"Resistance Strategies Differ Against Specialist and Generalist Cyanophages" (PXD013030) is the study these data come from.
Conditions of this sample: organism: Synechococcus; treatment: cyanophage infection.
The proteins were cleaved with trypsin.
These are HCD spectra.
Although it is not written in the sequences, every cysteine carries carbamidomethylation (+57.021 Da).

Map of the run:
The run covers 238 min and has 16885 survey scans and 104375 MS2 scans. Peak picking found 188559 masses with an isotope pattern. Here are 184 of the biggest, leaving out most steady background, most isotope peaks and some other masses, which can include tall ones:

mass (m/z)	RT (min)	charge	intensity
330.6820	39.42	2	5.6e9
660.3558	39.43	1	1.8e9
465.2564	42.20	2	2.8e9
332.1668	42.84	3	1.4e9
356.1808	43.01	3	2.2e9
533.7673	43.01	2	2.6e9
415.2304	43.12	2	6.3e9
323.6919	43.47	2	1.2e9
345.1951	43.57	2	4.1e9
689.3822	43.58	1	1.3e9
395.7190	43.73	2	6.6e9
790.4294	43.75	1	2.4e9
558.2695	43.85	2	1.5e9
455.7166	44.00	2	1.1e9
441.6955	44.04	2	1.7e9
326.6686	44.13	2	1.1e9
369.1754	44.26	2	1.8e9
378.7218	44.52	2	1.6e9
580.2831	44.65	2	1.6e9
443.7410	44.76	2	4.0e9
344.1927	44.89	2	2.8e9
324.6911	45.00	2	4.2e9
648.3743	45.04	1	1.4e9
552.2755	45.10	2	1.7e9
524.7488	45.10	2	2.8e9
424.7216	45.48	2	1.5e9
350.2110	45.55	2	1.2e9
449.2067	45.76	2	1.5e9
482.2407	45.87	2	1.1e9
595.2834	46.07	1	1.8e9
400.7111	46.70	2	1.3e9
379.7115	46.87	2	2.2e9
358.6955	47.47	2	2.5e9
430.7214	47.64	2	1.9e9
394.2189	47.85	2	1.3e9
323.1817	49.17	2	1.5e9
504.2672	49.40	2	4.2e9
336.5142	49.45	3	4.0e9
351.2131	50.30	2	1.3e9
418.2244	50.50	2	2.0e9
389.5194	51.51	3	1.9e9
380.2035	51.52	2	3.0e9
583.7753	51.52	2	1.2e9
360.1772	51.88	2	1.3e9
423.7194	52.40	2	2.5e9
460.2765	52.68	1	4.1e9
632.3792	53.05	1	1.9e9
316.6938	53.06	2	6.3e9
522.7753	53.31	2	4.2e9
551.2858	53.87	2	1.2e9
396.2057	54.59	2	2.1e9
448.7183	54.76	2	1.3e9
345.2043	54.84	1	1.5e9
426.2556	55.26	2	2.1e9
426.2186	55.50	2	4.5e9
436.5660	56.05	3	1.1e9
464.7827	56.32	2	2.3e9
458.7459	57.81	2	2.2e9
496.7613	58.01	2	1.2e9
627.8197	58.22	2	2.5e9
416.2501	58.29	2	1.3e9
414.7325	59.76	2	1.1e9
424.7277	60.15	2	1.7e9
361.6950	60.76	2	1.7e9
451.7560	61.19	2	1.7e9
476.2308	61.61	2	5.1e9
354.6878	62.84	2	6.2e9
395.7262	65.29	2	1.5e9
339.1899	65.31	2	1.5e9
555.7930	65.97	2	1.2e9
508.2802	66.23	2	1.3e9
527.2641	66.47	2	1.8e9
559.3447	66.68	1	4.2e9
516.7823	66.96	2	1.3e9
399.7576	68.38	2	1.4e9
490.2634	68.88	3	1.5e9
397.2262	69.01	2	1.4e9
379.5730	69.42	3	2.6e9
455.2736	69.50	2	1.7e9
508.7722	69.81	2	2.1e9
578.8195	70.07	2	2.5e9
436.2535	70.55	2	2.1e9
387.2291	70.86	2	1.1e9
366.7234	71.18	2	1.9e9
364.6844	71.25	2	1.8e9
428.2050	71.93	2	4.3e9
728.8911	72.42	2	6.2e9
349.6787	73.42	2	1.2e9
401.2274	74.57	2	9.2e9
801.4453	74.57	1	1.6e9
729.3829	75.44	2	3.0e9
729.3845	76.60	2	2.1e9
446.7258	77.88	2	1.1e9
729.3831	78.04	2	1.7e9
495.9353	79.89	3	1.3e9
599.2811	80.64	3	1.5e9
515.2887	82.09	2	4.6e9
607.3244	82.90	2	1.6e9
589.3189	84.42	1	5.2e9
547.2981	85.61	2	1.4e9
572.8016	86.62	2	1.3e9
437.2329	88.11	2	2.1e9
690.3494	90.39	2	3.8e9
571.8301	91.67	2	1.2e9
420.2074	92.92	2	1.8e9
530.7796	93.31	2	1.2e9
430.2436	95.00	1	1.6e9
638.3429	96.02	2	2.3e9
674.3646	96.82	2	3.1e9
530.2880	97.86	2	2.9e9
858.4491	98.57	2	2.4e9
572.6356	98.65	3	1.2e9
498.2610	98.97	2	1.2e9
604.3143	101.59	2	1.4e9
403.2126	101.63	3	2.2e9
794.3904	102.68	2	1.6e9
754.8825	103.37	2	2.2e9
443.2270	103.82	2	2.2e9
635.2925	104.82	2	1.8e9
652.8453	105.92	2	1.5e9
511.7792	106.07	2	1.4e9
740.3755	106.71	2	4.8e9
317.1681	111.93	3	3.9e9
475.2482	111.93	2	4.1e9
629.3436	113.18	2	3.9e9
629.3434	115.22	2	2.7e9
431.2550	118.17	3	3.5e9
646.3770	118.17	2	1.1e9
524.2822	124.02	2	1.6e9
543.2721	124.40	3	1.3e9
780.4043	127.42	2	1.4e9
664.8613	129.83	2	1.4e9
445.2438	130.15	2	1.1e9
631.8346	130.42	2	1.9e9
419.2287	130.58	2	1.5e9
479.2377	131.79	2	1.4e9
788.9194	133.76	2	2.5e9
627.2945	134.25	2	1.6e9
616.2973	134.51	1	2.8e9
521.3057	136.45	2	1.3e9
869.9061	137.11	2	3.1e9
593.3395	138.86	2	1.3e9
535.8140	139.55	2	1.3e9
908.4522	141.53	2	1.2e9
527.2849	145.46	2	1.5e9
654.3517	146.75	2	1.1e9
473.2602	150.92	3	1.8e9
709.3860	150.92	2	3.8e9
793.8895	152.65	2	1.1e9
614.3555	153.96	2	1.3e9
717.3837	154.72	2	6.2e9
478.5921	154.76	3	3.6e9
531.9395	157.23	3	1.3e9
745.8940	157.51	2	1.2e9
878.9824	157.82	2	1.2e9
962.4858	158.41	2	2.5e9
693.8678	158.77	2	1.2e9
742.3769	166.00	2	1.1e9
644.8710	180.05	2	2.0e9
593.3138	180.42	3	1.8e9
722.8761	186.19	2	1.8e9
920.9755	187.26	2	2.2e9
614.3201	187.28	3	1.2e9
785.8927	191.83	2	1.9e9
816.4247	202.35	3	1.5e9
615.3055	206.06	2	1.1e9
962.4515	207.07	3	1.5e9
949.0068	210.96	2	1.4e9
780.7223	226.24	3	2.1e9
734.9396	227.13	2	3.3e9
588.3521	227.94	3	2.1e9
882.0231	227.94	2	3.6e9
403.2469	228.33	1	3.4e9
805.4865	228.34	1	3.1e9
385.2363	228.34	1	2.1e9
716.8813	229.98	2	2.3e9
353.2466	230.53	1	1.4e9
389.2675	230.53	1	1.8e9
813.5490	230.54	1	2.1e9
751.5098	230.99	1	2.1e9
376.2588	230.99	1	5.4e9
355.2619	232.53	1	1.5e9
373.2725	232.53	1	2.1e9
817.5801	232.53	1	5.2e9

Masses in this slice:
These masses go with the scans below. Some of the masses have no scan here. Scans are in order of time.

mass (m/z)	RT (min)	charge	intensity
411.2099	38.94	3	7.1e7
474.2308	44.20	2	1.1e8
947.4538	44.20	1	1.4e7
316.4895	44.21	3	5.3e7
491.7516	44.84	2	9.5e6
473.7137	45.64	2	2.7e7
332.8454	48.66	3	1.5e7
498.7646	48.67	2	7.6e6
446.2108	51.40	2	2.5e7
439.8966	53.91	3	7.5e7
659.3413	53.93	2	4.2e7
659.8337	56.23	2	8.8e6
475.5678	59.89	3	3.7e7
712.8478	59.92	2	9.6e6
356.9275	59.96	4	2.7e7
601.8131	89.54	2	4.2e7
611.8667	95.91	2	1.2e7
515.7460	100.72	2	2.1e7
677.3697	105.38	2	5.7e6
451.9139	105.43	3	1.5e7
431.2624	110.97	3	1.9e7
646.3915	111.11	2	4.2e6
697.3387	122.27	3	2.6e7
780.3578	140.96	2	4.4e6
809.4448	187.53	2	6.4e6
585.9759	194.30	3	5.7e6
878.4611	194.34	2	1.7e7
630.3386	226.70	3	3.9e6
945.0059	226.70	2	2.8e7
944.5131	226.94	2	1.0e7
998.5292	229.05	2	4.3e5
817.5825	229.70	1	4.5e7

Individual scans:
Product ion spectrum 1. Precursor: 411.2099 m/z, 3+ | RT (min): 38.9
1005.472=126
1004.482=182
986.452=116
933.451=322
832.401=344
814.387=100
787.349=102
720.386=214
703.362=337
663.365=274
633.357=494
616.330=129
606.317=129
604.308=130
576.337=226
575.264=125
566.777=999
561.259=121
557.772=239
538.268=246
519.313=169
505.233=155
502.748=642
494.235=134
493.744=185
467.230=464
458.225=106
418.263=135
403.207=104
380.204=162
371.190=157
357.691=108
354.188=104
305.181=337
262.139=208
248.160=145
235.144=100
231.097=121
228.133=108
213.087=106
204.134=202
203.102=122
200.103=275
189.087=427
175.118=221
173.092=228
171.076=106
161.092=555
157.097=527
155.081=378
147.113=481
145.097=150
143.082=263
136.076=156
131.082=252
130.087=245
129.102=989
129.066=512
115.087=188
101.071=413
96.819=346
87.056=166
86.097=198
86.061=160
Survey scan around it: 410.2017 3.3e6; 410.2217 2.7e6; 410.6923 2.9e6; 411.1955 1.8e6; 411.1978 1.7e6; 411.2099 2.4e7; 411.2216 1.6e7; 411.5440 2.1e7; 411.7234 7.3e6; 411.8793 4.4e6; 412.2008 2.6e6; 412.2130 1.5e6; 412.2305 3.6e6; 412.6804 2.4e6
Fragment matches: no ion series assigned
Top hit: no peptide assigned

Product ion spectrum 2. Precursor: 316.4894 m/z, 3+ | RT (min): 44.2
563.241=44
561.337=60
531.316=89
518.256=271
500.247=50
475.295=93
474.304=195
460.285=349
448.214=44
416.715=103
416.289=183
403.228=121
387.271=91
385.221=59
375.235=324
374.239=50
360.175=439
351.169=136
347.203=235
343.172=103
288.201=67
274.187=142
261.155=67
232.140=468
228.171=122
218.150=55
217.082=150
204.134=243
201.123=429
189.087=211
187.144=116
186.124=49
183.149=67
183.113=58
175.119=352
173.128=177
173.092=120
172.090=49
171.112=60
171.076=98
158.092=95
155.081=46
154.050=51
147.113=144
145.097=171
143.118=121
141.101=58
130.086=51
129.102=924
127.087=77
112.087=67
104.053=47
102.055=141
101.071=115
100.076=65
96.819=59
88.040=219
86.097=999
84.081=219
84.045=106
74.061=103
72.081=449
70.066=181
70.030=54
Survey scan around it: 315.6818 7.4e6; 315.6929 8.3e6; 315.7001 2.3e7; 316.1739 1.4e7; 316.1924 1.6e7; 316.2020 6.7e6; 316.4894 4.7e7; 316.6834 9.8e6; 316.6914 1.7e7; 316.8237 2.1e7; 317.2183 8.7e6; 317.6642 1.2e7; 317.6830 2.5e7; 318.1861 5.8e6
Fragment matches:
| m/z | ion |
|---|---|
| 86.097 | L/I immonium |
| 232.140 | y2 |
| 360.175 | y6^2 |
| 201.123 | a2 |
| 175.119 | y1 |
| 88.040 | a1 |
| 102.055 | E immonium |
| 351.169 | y6-H2O^2 |
| 84.045 | E-H2O immonium |
| 343.172 | y3-H2O |
| 416.715 | y7^2 |
| 158.092 | y1-NH3 |
| 112.087 | R-NH3 immonium |
| 385.221 | b3 |
| 500.247 | b4 |
| 172.090 | y3-H2O^2 |
| 563.241 | y5 |
| 448.214 | y4 |
Top hit: DLRDSEGR - 99%

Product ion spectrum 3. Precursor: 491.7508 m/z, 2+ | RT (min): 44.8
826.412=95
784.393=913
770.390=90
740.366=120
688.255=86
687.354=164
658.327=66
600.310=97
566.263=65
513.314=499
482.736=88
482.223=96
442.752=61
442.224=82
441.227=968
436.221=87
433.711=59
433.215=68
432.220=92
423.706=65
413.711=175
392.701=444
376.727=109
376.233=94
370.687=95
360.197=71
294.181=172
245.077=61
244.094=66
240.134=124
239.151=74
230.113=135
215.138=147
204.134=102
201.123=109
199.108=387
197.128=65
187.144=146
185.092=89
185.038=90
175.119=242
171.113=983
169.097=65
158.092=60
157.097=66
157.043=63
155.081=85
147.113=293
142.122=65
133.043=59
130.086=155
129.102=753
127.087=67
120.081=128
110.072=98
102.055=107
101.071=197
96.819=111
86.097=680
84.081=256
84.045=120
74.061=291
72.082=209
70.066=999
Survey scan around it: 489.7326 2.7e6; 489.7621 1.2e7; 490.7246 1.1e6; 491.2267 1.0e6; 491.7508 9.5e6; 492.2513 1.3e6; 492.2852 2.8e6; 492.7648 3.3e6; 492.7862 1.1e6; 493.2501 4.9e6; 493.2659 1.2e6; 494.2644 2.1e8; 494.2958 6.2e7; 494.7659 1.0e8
Fragment matches:
| m/z | ion |
|---|---|
| 70.066 | P immonium |
| 171.113 | a2 |
| 441.227 | y8^2 |
| 784.393 | y7 |
| 392.701 | y7^2 |
| 199.108 | b2 |
| 74.061 | a1 |
| 175.119 | y1 |
| 101.071 | Q immonium |
| 84.045 | E-H2O immonium |
| 102.055 | E immonium |
| 600.310 | y5 |
| 482.223 | int. PPSAE |
| 432.220 | y8-H2O^2 |
| 185.092 | int. PS |
| 436.221 | b5-H2O |
| 157.097 | int. PS-CO |
| 158.092 | y1-NH3 |
Top hit: TPPSAEQPR - 99%

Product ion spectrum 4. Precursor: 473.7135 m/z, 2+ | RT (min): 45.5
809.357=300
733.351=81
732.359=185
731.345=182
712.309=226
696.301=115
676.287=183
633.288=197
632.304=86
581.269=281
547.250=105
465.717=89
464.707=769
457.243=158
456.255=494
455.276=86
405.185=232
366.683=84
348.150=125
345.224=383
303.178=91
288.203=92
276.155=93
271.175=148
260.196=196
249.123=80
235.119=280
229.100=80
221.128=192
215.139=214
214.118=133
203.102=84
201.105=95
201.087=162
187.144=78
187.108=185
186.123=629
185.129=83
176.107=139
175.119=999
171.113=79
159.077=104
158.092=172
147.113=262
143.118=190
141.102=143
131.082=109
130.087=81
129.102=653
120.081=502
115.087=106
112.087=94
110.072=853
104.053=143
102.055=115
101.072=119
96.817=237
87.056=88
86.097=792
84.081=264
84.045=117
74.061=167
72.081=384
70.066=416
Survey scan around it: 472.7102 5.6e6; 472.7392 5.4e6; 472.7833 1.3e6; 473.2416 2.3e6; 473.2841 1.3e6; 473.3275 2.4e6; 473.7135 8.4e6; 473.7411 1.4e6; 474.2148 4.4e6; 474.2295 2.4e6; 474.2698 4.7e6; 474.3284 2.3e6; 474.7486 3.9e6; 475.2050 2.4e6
Fragment matches:
| m/z | ion |
|---|---|
| 175.119 | y1 |
| 110.072 | H immonium |
| 464.707 | p-H2O^2 |
| 70.066 | P immonium |
| 809.357 | y7 |
| 581.269 | y5 |
| 235.119 | b2 |
| 405.185 | y7^2 |
| 712.309 | y6 |
| 158.092 | y1-NH3 |
| 104.053 | M immonium |
| 348.150 | b3-H2O |
| 112.087 | R-NH3 immonium |
Top hit: HPMAYGDR - 95%

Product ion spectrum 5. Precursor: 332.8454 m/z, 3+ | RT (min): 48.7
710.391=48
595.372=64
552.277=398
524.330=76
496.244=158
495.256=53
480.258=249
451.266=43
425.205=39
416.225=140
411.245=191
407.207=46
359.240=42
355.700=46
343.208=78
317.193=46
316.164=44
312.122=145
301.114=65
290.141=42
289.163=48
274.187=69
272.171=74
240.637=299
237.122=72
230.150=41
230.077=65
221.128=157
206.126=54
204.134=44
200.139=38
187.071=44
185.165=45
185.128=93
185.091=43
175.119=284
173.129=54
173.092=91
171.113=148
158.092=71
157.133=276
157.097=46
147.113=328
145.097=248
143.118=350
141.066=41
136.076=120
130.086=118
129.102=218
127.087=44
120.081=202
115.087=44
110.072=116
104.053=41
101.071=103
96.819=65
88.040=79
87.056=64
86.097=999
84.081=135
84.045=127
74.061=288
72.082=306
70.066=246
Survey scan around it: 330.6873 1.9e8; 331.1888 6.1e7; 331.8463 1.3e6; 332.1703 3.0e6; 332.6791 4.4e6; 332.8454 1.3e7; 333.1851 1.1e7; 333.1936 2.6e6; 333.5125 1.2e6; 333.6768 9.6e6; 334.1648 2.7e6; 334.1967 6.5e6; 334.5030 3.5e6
Fragment matches:
| m/z | ion |
|---|---|
| 86.097 | L/I immonium |
| 72.082 | V immonium |
| 74.061 | a1 |
| 175.119 | y1 |
| 145.097 | a2 |
| 411.245 | y3 |
| 110.072 | H immonium |
| 173.092 | b2 |
| 88.040 | D immonium |
| 524.330 | y4 |
| 158.092 | y1-NH3 |
| 274.187 | y2 |
| 301.114 | int. AND |
| 87.056 | N immonium |
| 595.372 | y5 |
| 206.126 | y3^2 |
| 710.391 | y6 |
| 355.700 | y6^2 |
Top hit: TANDAIHVR - 99%

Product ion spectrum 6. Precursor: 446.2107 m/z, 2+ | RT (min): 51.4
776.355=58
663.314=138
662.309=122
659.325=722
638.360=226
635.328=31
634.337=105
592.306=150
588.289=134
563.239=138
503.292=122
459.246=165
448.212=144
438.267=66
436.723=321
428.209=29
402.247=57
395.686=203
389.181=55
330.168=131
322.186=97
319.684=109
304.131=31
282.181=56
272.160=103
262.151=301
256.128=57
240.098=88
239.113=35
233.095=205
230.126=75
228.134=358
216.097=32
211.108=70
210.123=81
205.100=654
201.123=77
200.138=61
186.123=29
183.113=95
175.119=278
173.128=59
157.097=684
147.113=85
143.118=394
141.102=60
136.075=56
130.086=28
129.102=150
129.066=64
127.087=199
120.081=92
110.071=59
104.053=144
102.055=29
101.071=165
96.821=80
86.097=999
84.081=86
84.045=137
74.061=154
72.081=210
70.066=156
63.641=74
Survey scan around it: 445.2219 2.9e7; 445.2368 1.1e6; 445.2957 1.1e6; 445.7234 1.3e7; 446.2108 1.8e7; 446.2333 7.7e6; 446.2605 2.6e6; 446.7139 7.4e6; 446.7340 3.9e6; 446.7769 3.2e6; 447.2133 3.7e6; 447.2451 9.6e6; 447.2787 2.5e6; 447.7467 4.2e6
Fragment matches:
| m/z | ion |
|---|---|
| 659.325 | y5 |
| 205.100 | a2 |
| 175.119 | y1 |
| 233.095 | b2 |
| 395.686 | y6^2 |
| 459.246 | y3 |
| 74.061 | a1 |
| 104.053 | M immonium |
| 84.045 | E-H2O immonium |
| 588.289 | y4 |
| 330.168 | y5^2 |
| 322.186 | y2 |
| 120.081 | F immonium |
| 110.071 | H immonium |
| 304.131 | b3 |
| 102.055 | E immonium |
Top hit: TMAEHFR - 99%

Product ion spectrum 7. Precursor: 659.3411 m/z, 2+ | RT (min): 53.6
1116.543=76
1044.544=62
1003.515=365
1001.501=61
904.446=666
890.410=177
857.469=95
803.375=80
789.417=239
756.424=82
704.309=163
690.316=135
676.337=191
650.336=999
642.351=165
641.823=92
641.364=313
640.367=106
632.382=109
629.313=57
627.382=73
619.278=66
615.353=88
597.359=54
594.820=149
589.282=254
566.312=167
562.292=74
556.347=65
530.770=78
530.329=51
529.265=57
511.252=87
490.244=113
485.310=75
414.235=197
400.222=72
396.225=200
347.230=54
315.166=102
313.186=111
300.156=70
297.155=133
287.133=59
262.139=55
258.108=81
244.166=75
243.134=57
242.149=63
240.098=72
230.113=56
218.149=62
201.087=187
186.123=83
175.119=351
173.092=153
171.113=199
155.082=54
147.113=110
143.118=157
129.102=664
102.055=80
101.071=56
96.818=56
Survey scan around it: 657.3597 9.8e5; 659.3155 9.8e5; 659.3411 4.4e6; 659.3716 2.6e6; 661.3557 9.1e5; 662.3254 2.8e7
Fragment matches:
| m/z | ion |
|---|---|
| 650.336 | p-H2O^2 |
| 904.446 | y8 |
| 1003.515 | y9 |
| 175.119 | y1 |
| 789.417 | y7 |
| 396.225 | b4-H2O |
| 414.235 | b4 |
| 676.337 | y6 |
| 566.312 | y10^2 |
| 642.351 | b6 |
| 594.820 | y11^2 |
| 297.155 | b3-H2O |
| 315.166 | b3 |
| 511.252 | b5-H2O |
| 186.123 | int. GK |
| 102.055 | a1 |
| 562.292 | y5 |
| 400.222 | int. GKVD |
| 529.265 | b5 |
Top hit: EGKVDLNNSSVR - 99%

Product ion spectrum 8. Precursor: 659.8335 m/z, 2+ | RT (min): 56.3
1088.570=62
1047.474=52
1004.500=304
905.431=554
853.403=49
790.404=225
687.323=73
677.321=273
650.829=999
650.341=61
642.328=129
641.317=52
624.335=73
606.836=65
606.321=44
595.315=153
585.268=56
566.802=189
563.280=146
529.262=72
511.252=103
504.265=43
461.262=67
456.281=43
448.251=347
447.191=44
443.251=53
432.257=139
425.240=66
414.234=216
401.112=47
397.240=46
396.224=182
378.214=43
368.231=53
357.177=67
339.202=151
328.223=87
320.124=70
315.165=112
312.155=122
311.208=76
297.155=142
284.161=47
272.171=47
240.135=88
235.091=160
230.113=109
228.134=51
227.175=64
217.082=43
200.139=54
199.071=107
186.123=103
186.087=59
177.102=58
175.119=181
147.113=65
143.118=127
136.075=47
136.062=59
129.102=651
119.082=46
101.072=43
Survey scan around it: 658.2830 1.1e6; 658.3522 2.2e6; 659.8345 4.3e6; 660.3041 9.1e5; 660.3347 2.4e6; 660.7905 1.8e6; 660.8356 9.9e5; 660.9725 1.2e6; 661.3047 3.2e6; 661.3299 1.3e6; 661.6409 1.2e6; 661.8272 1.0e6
Compared with scan 7, this peptide measures about 0.98 Da heavier. Shared peaks include that scan's b3, b4, b5 and y1. Moved by the same mass: scan 7's y5 to 563.280, y6 to 677.321, y7 to 790.404, y8 to 905.431, y9 to 1004.500.
Fragment matches:
| m/z | ion |
|---|---|
| 650.829 | p-H2O^2 |
| 905.431 | y8 |
| 448.251 | y4 |
| 1004.500 | y9 |
| 677.321 | y6 |
| 790.404 | y7 |
| 414.234 | b4 |
| 566.802 | y10^2 |
| 396.224 | b4-H2O |
| 175.119 | y1 |
| 595.315 | y11^2 |
| 563.280 | y5 |
| 297.155 | b3-H2O |
| 315.165 | b3 |
| 511.252 | b5-H2O |
| 186.123 | int. GK |
| 624.335 | b6-H2O |
| 529.262 | b5 |
| 200.139 | int. LN-CO |
| 228.134 | int. LN |
| 853.403 | b8-H2O |
| 456.281 | int. KVDL |
Top hit: EGKVDLNN(deam)SSVR - 98%

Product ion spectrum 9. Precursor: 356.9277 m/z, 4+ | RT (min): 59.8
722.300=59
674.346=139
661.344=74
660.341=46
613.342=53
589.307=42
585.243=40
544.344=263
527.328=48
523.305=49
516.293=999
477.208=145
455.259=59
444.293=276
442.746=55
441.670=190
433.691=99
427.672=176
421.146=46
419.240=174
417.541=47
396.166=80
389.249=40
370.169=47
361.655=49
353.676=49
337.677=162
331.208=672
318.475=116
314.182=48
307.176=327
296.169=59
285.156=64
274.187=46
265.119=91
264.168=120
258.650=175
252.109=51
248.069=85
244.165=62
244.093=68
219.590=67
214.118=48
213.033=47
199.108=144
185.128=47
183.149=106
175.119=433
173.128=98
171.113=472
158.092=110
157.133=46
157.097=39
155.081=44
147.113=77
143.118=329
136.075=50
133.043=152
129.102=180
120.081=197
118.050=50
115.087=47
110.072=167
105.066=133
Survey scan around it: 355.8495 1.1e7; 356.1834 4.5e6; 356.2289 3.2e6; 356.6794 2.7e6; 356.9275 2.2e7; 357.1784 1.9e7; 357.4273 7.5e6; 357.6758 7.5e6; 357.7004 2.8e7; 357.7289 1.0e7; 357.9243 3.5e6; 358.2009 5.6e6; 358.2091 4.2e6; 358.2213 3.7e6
Fragment matches:
| m/z | ion |
|---|---|
| 331.208 | y3 |
| 175.119 | y1 |
| 444.293 | y4 |
| 441.670 | b7^2 |
| 110.072 | H immonium |
| 133.043 | C(cam) immonium |
| 158.092 | y1-NH3 |
| 248.069 | b2 |
| 722.300 | b6 |
| 361.655 | b6^2 |
| 314.182 | y3-NH3 |
| 274.187 | y2 |
| 585.243 | b5 |
Top hit: SCSIHHCVLGVR - 99%

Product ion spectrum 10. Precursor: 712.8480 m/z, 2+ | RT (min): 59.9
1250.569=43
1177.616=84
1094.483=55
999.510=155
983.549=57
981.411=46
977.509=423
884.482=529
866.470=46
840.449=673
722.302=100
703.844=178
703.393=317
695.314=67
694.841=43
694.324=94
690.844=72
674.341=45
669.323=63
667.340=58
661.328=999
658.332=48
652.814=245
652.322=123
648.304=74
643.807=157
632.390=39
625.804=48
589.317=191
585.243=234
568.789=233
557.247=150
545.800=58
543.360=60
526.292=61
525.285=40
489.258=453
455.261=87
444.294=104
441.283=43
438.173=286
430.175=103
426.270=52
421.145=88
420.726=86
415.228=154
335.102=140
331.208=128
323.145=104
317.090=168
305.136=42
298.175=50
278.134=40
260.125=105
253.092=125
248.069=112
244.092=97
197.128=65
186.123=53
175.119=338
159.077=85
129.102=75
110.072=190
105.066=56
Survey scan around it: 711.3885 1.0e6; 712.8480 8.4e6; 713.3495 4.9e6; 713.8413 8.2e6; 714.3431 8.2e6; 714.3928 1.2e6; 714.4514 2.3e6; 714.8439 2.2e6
The same neutral mass as scan 9, at another charge and at about the same time. Recurring here: that scan's b2, b5, b6, y1, y3 and y4.
Fragment matches:
| m/z | ion |
|---|---|
| 840.449 | y7 |
| 489.258 | y8^2 |
| 977.509 | y8 |
| 175.119 | y1 |
| 703.393 | y6 |
| 585.243 | b5 |
| 589.317 | y10^2 |
| 110.072 | H immonium |
| 703.844 | p-H2O^2 |
| 317.090 | b3-H2O |
| 557.247 | a5 |
| 335.102 | b3 |
| 331.208 | y3 |
| 248.069 | b2 |
| 444.294 | y4 |
| 430.175 | b4-H2O |
| 722.302 | b6 |
| 420.726 | y7^2 |
| 1177.616 | y10 |
| 669.323 | y11^2 |
| 543.360 | y5 |
| 545.800 | y9^2 |
| 1094.483 | b9 |
| 981.411 | b8 |
| 1250.569 | b11 |
Top hit: SCSIHHCVLGVR - 99%

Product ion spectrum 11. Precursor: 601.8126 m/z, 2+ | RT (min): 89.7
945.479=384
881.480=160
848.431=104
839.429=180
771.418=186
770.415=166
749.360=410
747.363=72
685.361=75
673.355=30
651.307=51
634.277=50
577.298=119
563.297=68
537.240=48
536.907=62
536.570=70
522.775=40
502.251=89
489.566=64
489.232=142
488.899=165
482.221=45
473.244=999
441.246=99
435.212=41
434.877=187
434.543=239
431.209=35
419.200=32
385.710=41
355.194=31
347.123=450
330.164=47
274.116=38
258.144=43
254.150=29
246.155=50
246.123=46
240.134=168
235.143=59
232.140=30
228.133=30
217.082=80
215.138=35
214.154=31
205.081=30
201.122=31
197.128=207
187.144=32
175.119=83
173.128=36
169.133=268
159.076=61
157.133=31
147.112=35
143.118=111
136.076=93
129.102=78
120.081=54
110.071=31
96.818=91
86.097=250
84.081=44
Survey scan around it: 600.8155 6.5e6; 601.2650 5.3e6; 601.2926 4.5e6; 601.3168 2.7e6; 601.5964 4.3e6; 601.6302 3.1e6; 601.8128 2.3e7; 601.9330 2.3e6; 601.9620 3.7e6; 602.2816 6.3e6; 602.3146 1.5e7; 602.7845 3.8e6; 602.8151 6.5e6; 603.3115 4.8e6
Fragment matches:
| m/z | ion |
|---|---|
| 473.244 | y9^2 |
| 749.360 | y7 |
| 945.479 | y9 |
| 86.097 | L/I immonium |
| 240.134 | b3-H2O |
| 881.480 | y9-CH4SO |
| 848.431 | y8 |
| 441.246 | y9-CH4SO^2 |
| 175.119 | y1 |
| 685.361 | y7-CH4SO |
| 563.297 | y5 |
| 159.076 | b2 |
| 258.144 | b3 |
| 522.775 | y10^2 |
| 355.194 | b4 |
| 232.140 | y2 |
| 254.150 | int. PVG |
Top hit: ASVPVGEAM(ox)LGR - 99%

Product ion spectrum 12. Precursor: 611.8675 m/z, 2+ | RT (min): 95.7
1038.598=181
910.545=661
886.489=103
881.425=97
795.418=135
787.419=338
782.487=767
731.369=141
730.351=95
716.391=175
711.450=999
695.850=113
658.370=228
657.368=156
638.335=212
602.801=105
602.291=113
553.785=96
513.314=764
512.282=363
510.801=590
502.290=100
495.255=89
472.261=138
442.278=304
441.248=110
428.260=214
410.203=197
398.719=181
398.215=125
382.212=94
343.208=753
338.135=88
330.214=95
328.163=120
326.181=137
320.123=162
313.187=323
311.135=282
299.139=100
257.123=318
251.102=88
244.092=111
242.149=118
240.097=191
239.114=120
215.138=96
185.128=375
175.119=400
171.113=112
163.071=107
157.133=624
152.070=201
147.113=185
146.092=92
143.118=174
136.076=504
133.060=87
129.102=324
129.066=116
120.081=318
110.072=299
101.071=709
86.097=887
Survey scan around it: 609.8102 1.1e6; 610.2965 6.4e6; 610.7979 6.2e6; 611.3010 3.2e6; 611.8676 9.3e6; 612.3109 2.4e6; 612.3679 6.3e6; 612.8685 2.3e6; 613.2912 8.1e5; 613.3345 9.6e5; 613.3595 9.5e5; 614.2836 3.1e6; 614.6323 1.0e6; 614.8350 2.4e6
Fragment matches:
| m/z | ion |
|---|---|
| 711.450 | y7 |
| 86.097 | L/I immonium |
| 782.487 | y8 |
| 513.314 | y5 |
| 343.208 | y3 |
| 101.071 | Q immonium |
| 910.545 | y9 |
| 157.133 | a2 |
| 175.119 | y1 |
| 185.128 | b2 |
| 512.282 | b5 |
| 313.187 | b3 |
| 257.123 | int. QQ |
| 442.278 | y4 |
| 1038.598 | y10 |
| 143.118 | int. AV-CO |
| 326.181 | y3-NH3 |
| 328.163 | int. QQA |
| 242.149 | int. IQ |
| 171.113 | int. AV |
| 441.248 | b4 |
| 495.255 | b5-NH3 |
Top hit: AIQQAVVAVPAR - 99%

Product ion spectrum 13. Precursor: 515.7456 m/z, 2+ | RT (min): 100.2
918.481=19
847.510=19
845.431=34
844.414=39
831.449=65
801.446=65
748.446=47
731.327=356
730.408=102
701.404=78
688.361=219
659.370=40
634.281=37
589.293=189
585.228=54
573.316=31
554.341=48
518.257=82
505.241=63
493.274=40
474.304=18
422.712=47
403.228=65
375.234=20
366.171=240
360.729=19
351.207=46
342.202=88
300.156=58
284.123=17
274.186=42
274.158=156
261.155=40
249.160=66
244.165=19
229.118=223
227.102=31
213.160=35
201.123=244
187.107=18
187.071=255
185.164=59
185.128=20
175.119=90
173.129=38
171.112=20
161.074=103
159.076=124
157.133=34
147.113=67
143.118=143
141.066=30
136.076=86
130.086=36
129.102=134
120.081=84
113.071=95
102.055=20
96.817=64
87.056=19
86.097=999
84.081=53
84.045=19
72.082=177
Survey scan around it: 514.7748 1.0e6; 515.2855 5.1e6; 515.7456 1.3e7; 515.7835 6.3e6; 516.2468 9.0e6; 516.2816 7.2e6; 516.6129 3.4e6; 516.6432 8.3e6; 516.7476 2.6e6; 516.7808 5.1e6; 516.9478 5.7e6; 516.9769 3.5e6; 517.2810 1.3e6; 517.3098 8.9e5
Fragment matches:
| m/z | ion |
|---|---|
| 86.097 | L/I immonium |
| 731.327 | y6 |
| 187.071 | b2 |
| 366.171 | y6^2 |
| 129.102 | y1-H2O |
| 159.076 | a2 |
| 147.113 | y1 |
| 505.241 | y4 |
| 300.156 | b3 |
| 585.228 | int. PEGWD |
| 84.081 | K-NH3 immonium |
| 422.712 | y7^2 |
| 844.414 | y7 |
| 634.281 | y5 |
| 130.086 | y1-NH3 |
| 102.055 | E immonium |
| 84.045 | E-H2O immonium |
| 284.123 | int. PEG |
Top hit: GELPEGWDK - 99%

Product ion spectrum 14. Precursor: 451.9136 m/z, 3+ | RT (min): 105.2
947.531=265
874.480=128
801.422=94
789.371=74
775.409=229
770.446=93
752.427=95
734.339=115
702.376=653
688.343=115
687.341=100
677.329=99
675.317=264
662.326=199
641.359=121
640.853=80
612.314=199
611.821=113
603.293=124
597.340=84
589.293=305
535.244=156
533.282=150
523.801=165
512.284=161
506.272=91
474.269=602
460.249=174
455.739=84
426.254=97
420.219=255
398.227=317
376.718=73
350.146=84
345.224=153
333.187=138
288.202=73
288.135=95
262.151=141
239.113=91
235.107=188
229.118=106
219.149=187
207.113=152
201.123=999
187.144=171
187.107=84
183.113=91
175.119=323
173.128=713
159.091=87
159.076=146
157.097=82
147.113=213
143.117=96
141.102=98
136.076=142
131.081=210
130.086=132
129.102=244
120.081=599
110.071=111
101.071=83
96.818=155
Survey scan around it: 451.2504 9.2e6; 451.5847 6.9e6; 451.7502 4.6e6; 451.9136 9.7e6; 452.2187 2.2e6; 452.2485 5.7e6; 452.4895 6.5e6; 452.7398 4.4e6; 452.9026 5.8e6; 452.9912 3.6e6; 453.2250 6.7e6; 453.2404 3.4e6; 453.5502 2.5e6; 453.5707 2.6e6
Fragment matches:
| m/z | ion |
|---|---|
| 175.119 | y1 |
| 775.409 | y6 |
| 612.314 | y10-NH3^2 |
| 662.326 | y5 |
| 533.282 | y4 |
| 874.480 | y7 |
| 611.821 | y10-H2O^2 |
| 110.071 | H immonium |
| 506.272 | y8^2 |
| 159.091 | W immonium |
| 101.071 | Q immonium |
Top hit: IQTHVIETAWR - 90%

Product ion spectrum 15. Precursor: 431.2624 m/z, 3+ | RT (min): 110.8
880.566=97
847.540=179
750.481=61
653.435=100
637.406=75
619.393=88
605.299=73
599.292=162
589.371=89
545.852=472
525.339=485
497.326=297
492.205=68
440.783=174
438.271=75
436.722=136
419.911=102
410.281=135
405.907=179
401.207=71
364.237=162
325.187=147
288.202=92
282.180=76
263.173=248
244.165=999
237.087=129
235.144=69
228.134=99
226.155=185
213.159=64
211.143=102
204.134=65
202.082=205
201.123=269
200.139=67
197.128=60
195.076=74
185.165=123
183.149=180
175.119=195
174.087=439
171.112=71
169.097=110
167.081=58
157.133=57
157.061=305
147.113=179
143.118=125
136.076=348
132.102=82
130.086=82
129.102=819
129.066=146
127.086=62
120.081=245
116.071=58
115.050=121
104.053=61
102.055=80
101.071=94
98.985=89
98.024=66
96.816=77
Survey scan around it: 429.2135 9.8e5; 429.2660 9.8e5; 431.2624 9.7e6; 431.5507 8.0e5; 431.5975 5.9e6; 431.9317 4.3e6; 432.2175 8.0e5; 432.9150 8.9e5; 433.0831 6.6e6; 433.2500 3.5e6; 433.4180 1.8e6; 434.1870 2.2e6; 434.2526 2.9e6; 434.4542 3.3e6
Fragment matches:
| m/z | ion |
|---|---|
| 244.165 | y2 |
| 129.102 | y1-H2O |
| 525.339 | y5 |
| 545.852 | y10^2 |
| 174.087 | a2 |
| 497.326 | y9^2 |
| 263.173 | y5^2 |
| 202.082 | b2 |
| 226.155 | y2-H2O |
| 147.113 | y1 |
| 440.783 | y8^2 |
| 364.237 | y10^3 |
| 325.187 | int. PLN |
| 653.435 | y6 |
| 880.566 | y8 |
| 589.371 | y11^2 |
| 130.086 | y1-NH3 |
| 282.180 | int. PAI |
| 438.271 | int. PLNL |
Top hit: NSPLNLKPAIPK - 99%

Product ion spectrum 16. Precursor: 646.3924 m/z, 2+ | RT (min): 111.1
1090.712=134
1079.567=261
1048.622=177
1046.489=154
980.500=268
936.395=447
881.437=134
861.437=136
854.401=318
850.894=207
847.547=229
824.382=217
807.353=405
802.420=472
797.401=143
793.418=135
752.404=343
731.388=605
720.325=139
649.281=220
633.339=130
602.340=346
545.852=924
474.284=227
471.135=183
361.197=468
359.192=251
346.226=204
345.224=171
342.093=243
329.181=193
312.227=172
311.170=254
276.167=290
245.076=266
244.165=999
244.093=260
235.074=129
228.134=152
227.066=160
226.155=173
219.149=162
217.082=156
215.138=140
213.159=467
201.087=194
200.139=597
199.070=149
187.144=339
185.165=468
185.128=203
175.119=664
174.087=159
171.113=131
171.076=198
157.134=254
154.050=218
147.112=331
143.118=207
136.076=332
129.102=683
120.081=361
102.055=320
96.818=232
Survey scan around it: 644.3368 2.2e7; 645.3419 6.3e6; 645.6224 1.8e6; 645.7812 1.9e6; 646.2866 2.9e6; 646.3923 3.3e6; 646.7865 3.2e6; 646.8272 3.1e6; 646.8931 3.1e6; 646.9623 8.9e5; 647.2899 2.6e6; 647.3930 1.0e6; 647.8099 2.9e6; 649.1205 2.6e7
The same neutral mass as scan 15, at another charge and at about the same time. Recurring here: that scan's y1, y2 and y10^2.
Fragment matches:
| m/z | ion |
|---|---|
| 244.165 | y2 |
| 545.852 | y10^2 |
| 129.102 | y1-H2O |
| 147.112 | y1 |
| 1048.622 | b10 |
| 226.155 | y2-H2O |
| 174.087 | a2 |
| 1090.712 | y10 |
Top hit: NSPLNLKPAIPK - 90%
Probable co-eluting peptide: EDDEAEQIWR, charge 2, m/z 645.78; its peaks: y1 175.119, b2 245.076, y2 361.197, y3 474.284, y4 602.340, y5 731.388, y6 802.420, y8 1046.489

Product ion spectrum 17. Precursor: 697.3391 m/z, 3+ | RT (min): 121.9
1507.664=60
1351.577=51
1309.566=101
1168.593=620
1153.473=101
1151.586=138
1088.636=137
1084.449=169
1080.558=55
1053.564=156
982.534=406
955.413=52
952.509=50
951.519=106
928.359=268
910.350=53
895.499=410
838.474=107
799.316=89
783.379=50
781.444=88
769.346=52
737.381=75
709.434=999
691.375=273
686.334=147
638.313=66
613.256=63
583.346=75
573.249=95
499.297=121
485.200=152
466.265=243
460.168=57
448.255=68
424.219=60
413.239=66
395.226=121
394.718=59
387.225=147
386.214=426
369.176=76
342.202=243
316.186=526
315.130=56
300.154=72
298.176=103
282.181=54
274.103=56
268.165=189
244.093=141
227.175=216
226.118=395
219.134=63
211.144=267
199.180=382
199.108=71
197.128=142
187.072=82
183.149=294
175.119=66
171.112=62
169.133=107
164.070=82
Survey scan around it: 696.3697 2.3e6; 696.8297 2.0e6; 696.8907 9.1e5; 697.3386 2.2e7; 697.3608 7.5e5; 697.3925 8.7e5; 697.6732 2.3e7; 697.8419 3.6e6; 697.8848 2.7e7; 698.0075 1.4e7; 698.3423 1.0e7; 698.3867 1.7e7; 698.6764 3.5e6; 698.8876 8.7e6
Fragment matches:
| m/z | ion |
|---|---|
| 316.186 | y3 |
| 1084.449 | b12 |
| 387.225 | y4 |
| 298.176 | y3-H2O |
| 1309.566 | b14 |
| 781.444 | y8 |
| 583.346 | y6 |
| 219.134 | y2 |
| 1507.664 | b16 |
| 769.346 | b9 |
| 955.413 | b11 |
Top hit: GVPQSGDGAGEEPQPTPVAPLS - 90%
Probable co-eluting peptide: ILDASGEPILPNR, charge 2, m/z 697.88; its peaks: y1 175.119, b2 227.175, b3 342.202, y3 386.214, b4 413.239, y4 499.297, b7 686.334, y6 709.434, y7 838.474, y8 895.499, y9 982.534, y10 1053.564, y11 1168.593

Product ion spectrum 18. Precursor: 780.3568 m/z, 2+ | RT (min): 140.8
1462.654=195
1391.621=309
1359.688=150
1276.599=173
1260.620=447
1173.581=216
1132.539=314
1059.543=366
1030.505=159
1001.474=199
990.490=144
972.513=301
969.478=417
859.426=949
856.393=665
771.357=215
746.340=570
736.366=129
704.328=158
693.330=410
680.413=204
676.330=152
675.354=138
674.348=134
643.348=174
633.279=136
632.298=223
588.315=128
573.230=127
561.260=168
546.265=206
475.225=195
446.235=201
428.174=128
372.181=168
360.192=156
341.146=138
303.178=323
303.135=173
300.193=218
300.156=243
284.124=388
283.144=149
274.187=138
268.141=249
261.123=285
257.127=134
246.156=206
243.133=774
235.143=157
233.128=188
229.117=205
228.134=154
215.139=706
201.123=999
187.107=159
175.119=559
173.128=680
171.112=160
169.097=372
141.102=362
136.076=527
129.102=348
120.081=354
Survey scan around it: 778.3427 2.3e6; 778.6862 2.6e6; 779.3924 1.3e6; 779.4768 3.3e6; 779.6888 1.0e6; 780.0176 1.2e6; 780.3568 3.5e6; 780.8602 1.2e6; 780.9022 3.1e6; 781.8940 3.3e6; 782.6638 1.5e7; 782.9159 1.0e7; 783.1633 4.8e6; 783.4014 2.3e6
Fragment matches:
| m/z | ion |
|---|---|
| 856.393 | y8 |
| 175.119 | y1 |
| 136.076 | Y immonium |
| 969.478 | y9 |
| 693.330 | y7 |
| 284.124 | b3 |
| 169.097 | b2 |
| 141.102 | a2 |
| 120.081 | F immonium |
| 303.178 | y3 |
| 1132.539 | y10 |
| 1391.621 | y13 |
| 771.357 | p-H2O^2 |
| 546.265 | y6 |
| 246.156 | y2 |
| 475.225 | y5 |
| 1462.654 | y14 |
| 1276.599 | y12 |
| 704.328 | b7 |
| 676.330 | a7 |
| 341.146 | b4 |
| 428.174 | b5 |
| 573.230 | b6-H2O |
Top hit: PADGSYLYFAGDGAR - 99%

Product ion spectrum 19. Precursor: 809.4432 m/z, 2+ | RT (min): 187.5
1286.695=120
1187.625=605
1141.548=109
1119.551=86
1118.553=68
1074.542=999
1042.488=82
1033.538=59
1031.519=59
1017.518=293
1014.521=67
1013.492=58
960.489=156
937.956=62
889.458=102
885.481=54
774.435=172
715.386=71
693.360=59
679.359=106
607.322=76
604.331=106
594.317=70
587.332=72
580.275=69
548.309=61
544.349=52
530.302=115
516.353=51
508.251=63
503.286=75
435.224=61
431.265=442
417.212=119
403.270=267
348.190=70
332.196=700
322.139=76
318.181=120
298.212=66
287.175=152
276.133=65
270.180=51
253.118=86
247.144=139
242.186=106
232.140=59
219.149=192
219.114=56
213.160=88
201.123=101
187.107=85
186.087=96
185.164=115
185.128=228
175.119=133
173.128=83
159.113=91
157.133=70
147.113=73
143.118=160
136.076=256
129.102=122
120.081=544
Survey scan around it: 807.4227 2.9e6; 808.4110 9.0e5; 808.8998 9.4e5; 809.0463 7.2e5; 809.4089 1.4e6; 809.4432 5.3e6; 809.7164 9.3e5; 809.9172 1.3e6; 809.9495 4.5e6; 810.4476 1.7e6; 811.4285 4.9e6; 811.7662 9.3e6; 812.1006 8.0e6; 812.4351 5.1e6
Fragment matches:
| m/z | ion |
|---|---|
| 1074.542 | y11 |
| 332.196 | b3 |
| 1187.625 | y12 |
| 120.081 | F immonium |
| 431.265 | b4 |
| 1017.518 | y10 |
| 403.270 | a4 |
| 185.128 | b2 |
| 219.149 | int. FV-CO |
| 774.435 | y7 |
| 247.144 | int. FV |
| 129.102 | y1-H2O |
| 1286.695 | y13 |
| 318.181 | int. AFV |
| 185.164 | int. VI-CO |
| 242.186 | y2-H2O |
| 604.331 | y5 |
| 889.458 | y8 |
| 186.087 | int. GGA |
| 213.160 | int. VI |
| 503.286 | y4 |
| 147.113 | y1 |
| 157.133 | a2 |
| 594.317 | y12^2 |
| 219.114 | int. AF |
| 544.349 | b5 |
| 516.353 | a5 |
| 270.180 | int. VIG |
Top hit: LAFVIGGADGLTNELK - 99%

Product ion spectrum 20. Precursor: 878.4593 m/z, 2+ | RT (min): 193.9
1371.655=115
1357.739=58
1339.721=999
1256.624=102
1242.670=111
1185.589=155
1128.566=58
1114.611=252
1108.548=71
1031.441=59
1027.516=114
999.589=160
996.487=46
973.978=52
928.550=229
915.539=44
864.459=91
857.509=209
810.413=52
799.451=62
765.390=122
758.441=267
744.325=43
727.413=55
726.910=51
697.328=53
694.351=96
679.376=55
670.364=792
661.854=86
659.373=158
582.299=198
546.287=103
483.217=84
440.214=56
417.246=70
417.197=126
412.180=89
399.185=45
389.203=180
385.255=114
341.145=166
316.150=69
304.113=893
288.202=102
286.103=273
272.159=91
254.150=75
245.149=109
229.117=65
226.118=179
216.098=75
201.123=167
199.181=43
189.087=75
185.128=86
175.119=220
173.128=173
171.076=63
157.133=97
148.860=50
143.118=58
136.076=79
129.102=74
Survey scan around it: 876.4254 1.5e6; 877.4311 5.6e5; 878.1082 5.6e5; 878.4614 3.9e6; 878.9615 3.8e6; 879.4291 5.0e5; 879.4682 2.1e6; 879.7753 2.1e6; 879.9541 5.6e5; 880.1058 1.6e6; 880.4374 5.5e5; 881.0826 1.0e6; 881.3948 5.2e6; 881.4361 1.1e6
Fragment matches:
| m/z | ion |
|---|---|
| 1339.721 | y12 |
| 304.113 | b3 |
| 670.364 | y12^2 |
| 286.103 | b3-H2O |
| 758.441 | y6 |
| 1114.611 | y10 |
| 928.550 | y8 |
| 175.119 | y1 |
| 857.509 | y7 |
| 389.203 | a4 |
| 226.118 | int. PQ |
| 201.123 | int. DL-CO |
| 341.145 | int. PQD |
| 999.589 | y9 |
| 659.373 | y5 |
| 417.197 | b4 |
| 1242.670 | y11 |
| 546.287 | y4 |
| 412.180 | int. PQDA |
| 661.854 | y12-NH3^2 |
| 483.217 | int. PQDAA |
| 189.087 | b2 |
| 417.246 | y3 |
| 316.150 | int. SDL |
| 229.117 | int. DL |
| 171.076 | b2-H2O |
| 727.413 | y13^2 13C |
| 726.910 | y13^2 |
| 399.185 | b4-H2O |
Top hit: TSDLPQDAAVVLELER - 99%

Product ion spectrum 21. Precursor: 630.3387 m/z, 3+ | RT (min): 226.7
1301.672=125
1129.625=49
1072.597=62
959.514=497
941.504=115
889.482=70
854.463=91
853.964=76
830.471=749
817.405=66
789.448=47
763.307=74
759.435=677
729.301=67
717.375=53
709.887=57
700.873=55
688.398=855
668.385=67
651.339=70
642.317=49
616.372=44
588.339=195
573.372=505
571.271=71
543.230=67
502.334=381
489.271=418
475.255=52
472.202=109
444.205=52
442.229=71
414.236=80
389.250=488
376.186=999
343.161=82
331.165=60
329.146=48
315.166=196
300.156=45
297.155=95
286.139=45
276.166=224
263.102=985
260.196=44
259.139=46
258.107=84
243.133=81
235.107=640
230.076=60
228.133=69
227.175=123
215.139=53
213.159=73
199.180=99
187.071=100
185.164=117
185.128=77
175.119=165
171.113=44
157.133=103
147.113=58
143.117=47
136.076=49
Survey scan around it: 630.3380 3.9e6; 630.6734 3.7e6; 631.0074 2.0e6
Fragment matches:
| m/z | ion |
|---|---|
| 376.186 | b3 |
| 263.102 | b2 |
| 688.398 | y6 |
| 830.471 | y8 |
| 759.435 | y7 |
| 235.107 | a2 |
| 573.372 | y5 |
| 959.514 | y9 |
| 389.250 | y3 |
| 489.271 | b4 |
| 502.334 | y4 |
| 276.166 | y2 |
| 588.339 | b5 |
| 175.119 | y1 |
| 1301.672 | y13 |
| 227.175 | int. LL |
| 185.164 | int. LV-CO |
| 941.504 | y9-H2O |
| 157.133 | int. AL-CO |
| 187.071 | int. AD |
| 199.180 | int. LL-CO |
| 258.107 | int. AAD |
| 343.161 | int. GN(deam)GL |
| 243.133 | int. LE |
| 185.128 | int. AL |
| 213.159 | int. LV |
| 651.339 | y13^2 |
| 817.405 | b8 |
| 1072.597 | y10 |
| 230.076 | int. GN(deam)G |
| 700.873 | y14^2 |
| 215.139 | int. IT |
| 1129.625 | y11 |
| 329.146 | int. VGN(deam)G |
| 143.117 | int. GL-CO |
| 259.139 | y2-NH3 |
| 286.139 | int. N(deam)GL |
| 300.156 | int. GLE |
| 171.113 | int. GL |
Top hit: DFLLVGN(deam)GLEAADALITR - 95%

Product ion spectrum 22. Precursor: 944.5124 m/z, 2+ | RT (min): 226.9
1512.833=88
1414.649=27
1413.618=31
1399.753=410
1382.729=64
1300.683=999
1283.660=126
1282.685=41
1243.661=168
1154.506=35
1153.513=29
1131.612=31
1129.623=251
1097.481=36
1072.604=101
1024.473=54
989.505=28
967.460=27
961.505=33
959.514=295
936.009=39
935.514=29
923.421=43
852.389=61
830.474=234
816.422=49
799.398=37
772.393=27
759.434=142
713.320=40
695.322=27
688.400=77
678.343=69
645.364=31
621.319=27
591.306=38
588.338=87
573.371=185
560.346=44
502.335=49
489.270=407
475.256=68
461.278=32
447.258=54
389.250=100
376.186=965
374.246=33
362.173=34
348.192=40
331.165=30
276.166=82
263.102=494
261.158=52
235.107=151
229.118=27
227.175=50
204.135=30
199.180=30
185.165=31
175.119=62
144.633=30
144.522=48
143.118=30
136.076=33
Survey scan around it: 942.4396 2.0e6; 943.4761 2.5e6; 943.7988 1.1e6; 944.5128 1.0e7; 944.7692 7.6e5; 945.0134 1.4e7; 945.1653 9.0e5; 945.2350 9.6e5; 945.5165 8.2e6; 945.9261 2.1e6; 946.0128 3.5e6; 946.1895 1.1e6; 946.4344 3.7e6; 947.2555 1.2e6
Against scan 21, the neutral mass is about 0.98 Da lighter. Shared peaks include scan 21's y4, y5, y6, y7, y8, y9, y10 and y11. Moved by the same mass: that scan's b8 to 816.422, y13 to 1300.683.
Fragment matches:
| m/z | ion |
|---|---|
| 1300.683 | y13 |
| 376.186 | b3 |
| 263.102 | b2 |
| 1399.753 | y14 |
| 489.270 | b4 |
| 959.514 | y9 |
| 1129.623 | y11 |
| 830.474 | y8 |
| 573.371 | y5 |
| 1243.661 | y12 |
| 235.107 | a2 |
| 759.434 | y7 |
| 1283.660 | y13-NH3 |
| 1072.604 | y10 |
| 389.250 | y3 |
| 1512.833 | y15 |
| 588.338 | b5 |
| 276.166 | y2 |
| 688.400 | y6 |
| 1382.729 | y14-NH3 |
| 175.119 | y1 |
| 261.158 | int. FL |
| 227.175 | int. LL |
| 502.335 | y4 |
| 816.422 | b8 |
| 560.346 | a5 |
| 1282.685 | y13-H2O |
| 348.192 | a3 |
| 936.009 | p-H2O^2 13C |
| 799.398 | b8-NH3 |
| 374.246 | int. FLL |
| 461.278 | a4 |
| 645.364 | b6 |
| 199.180 | int. LL-CO |
| 935.514 | p-H2O^2 |
Top hit: DFLLVGNGLEAADALITR - 99%

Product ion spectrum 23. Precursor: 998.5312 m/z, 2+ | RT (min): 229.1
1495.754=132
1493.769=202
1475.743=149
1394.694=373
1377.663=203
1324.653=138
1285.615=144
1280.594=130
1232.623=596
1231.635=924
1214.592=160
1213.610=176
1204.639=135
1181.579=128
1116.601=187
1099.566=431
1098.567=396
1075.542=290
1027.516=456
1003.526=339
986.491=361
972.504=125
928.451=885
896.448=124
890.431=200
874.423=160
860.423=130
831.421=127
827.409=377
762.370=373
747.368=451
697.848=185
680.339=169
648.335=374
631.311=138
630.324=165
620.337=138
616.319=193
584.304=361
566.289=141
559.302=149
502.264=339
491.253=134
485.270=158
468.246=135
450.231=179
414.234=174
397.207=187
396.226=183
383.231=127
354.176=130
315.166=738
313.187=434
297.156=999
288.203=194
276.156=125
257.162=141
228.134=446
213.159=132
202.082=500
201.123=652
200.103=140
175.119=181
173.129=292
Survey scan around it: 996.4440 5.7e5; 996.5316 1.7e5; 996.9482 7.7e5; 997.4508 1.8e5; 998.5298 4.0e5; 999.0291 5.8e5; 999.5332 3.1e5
Fragment matches:
| m/z | ion |
|---|---|
| 297.156 | int. INS-H2O |
| 1231.635 | b11 |
| 315.166 | int. INS |
| 313.187 | b3 |
| 1099.566 | b10-NH3 |
| 648.335 | b6 |
| 762.370 | b7 |
| 1394.694 | b12 |
| 986.491 | b9-NH3 |
| 1003.526 | b9 |
| 1377.663 | b12-NH3 |
| 1493.769 | b13 |
| 890.431 | b8 |
| 1116.601 | b10 |
| 397.207 | b4-NH3 |
| 396.226 | b4-H2O |
| 1213.610 | b11-H2O |
| 414.234 | b4 |
| 630.324 | b6-H2O |
| 1214.592 | b11-NH3 |
| 485.270 | b5 |
| 1475.743 | b13-H2O |
| 200.103 | b2 |
| 620.337 | a6 |
| 631.311 | b6-NH3 |
| 468.246 | b5-NH3 |
| 491.253 | int. LDYV |
| 276.156 | y3 |
Top hit: QALTAYNQLLDYVINSLG - 90%

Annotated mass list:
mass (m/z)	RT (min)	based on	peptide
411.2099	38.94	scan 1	not assigned
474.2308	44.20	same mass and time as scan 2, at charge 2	DLRDSEGR
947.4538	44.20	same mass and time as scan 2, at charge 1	DLRDSEGR
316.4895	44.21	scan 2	DLRDSEGR
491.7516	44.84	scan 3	TPPSAEQPR
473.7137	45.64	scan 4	HPMAYGDR
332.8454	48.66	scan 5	TANDAIHVR
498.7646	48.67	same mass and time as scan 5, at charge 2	TANDAIHVR
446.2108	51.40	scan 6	TMAEHFR
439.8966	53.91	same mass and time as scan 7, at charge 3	EGKVDLNNSSVR
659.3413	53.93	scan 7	EGKVDLNNSSVR
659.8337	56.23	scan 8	EGKVDLNN(deam)SSVR
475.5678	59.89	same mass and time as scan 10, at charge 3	SCSIHHCVLGVR
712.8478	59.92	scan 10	SCSIHHCVLGVR
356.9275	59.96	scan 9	SCSIHHCVLGVR
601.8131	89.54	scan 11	ASVPVGEAM(ox)LGR
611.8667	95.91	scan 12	AIQQAVVAVPAR
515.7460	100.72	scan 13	GELPEGWDK
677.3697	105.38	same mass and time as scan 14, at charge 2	IQTHVIETAWR
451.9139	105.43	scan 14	IQTHVIETAWR
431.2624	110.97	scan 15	NSPLNLKPAIPK
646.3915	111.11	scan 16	NSPLNLKPAIPK
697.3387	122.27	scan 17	GVPQSGDGAGEEPQPTPVAPLS
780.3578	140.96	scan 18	PADGSYLYFAGDGAR
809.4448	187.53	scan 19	LAFVIGGADGLTNELK
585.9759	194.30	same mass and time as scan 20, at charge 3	TSDLPQDAAVVLELER
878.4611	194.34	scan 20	TSDLPQDAAVVLELER
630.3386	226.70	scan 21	DFLLVGN(deam)GLEAADALITR
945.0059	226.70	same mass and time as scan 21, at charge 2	DFLLVGN(deam)GLEAADALITR
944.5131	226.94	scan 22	DFLLVGNGLEAADALITR
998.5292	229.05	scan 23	QALTAYNQLLDYVINSLG
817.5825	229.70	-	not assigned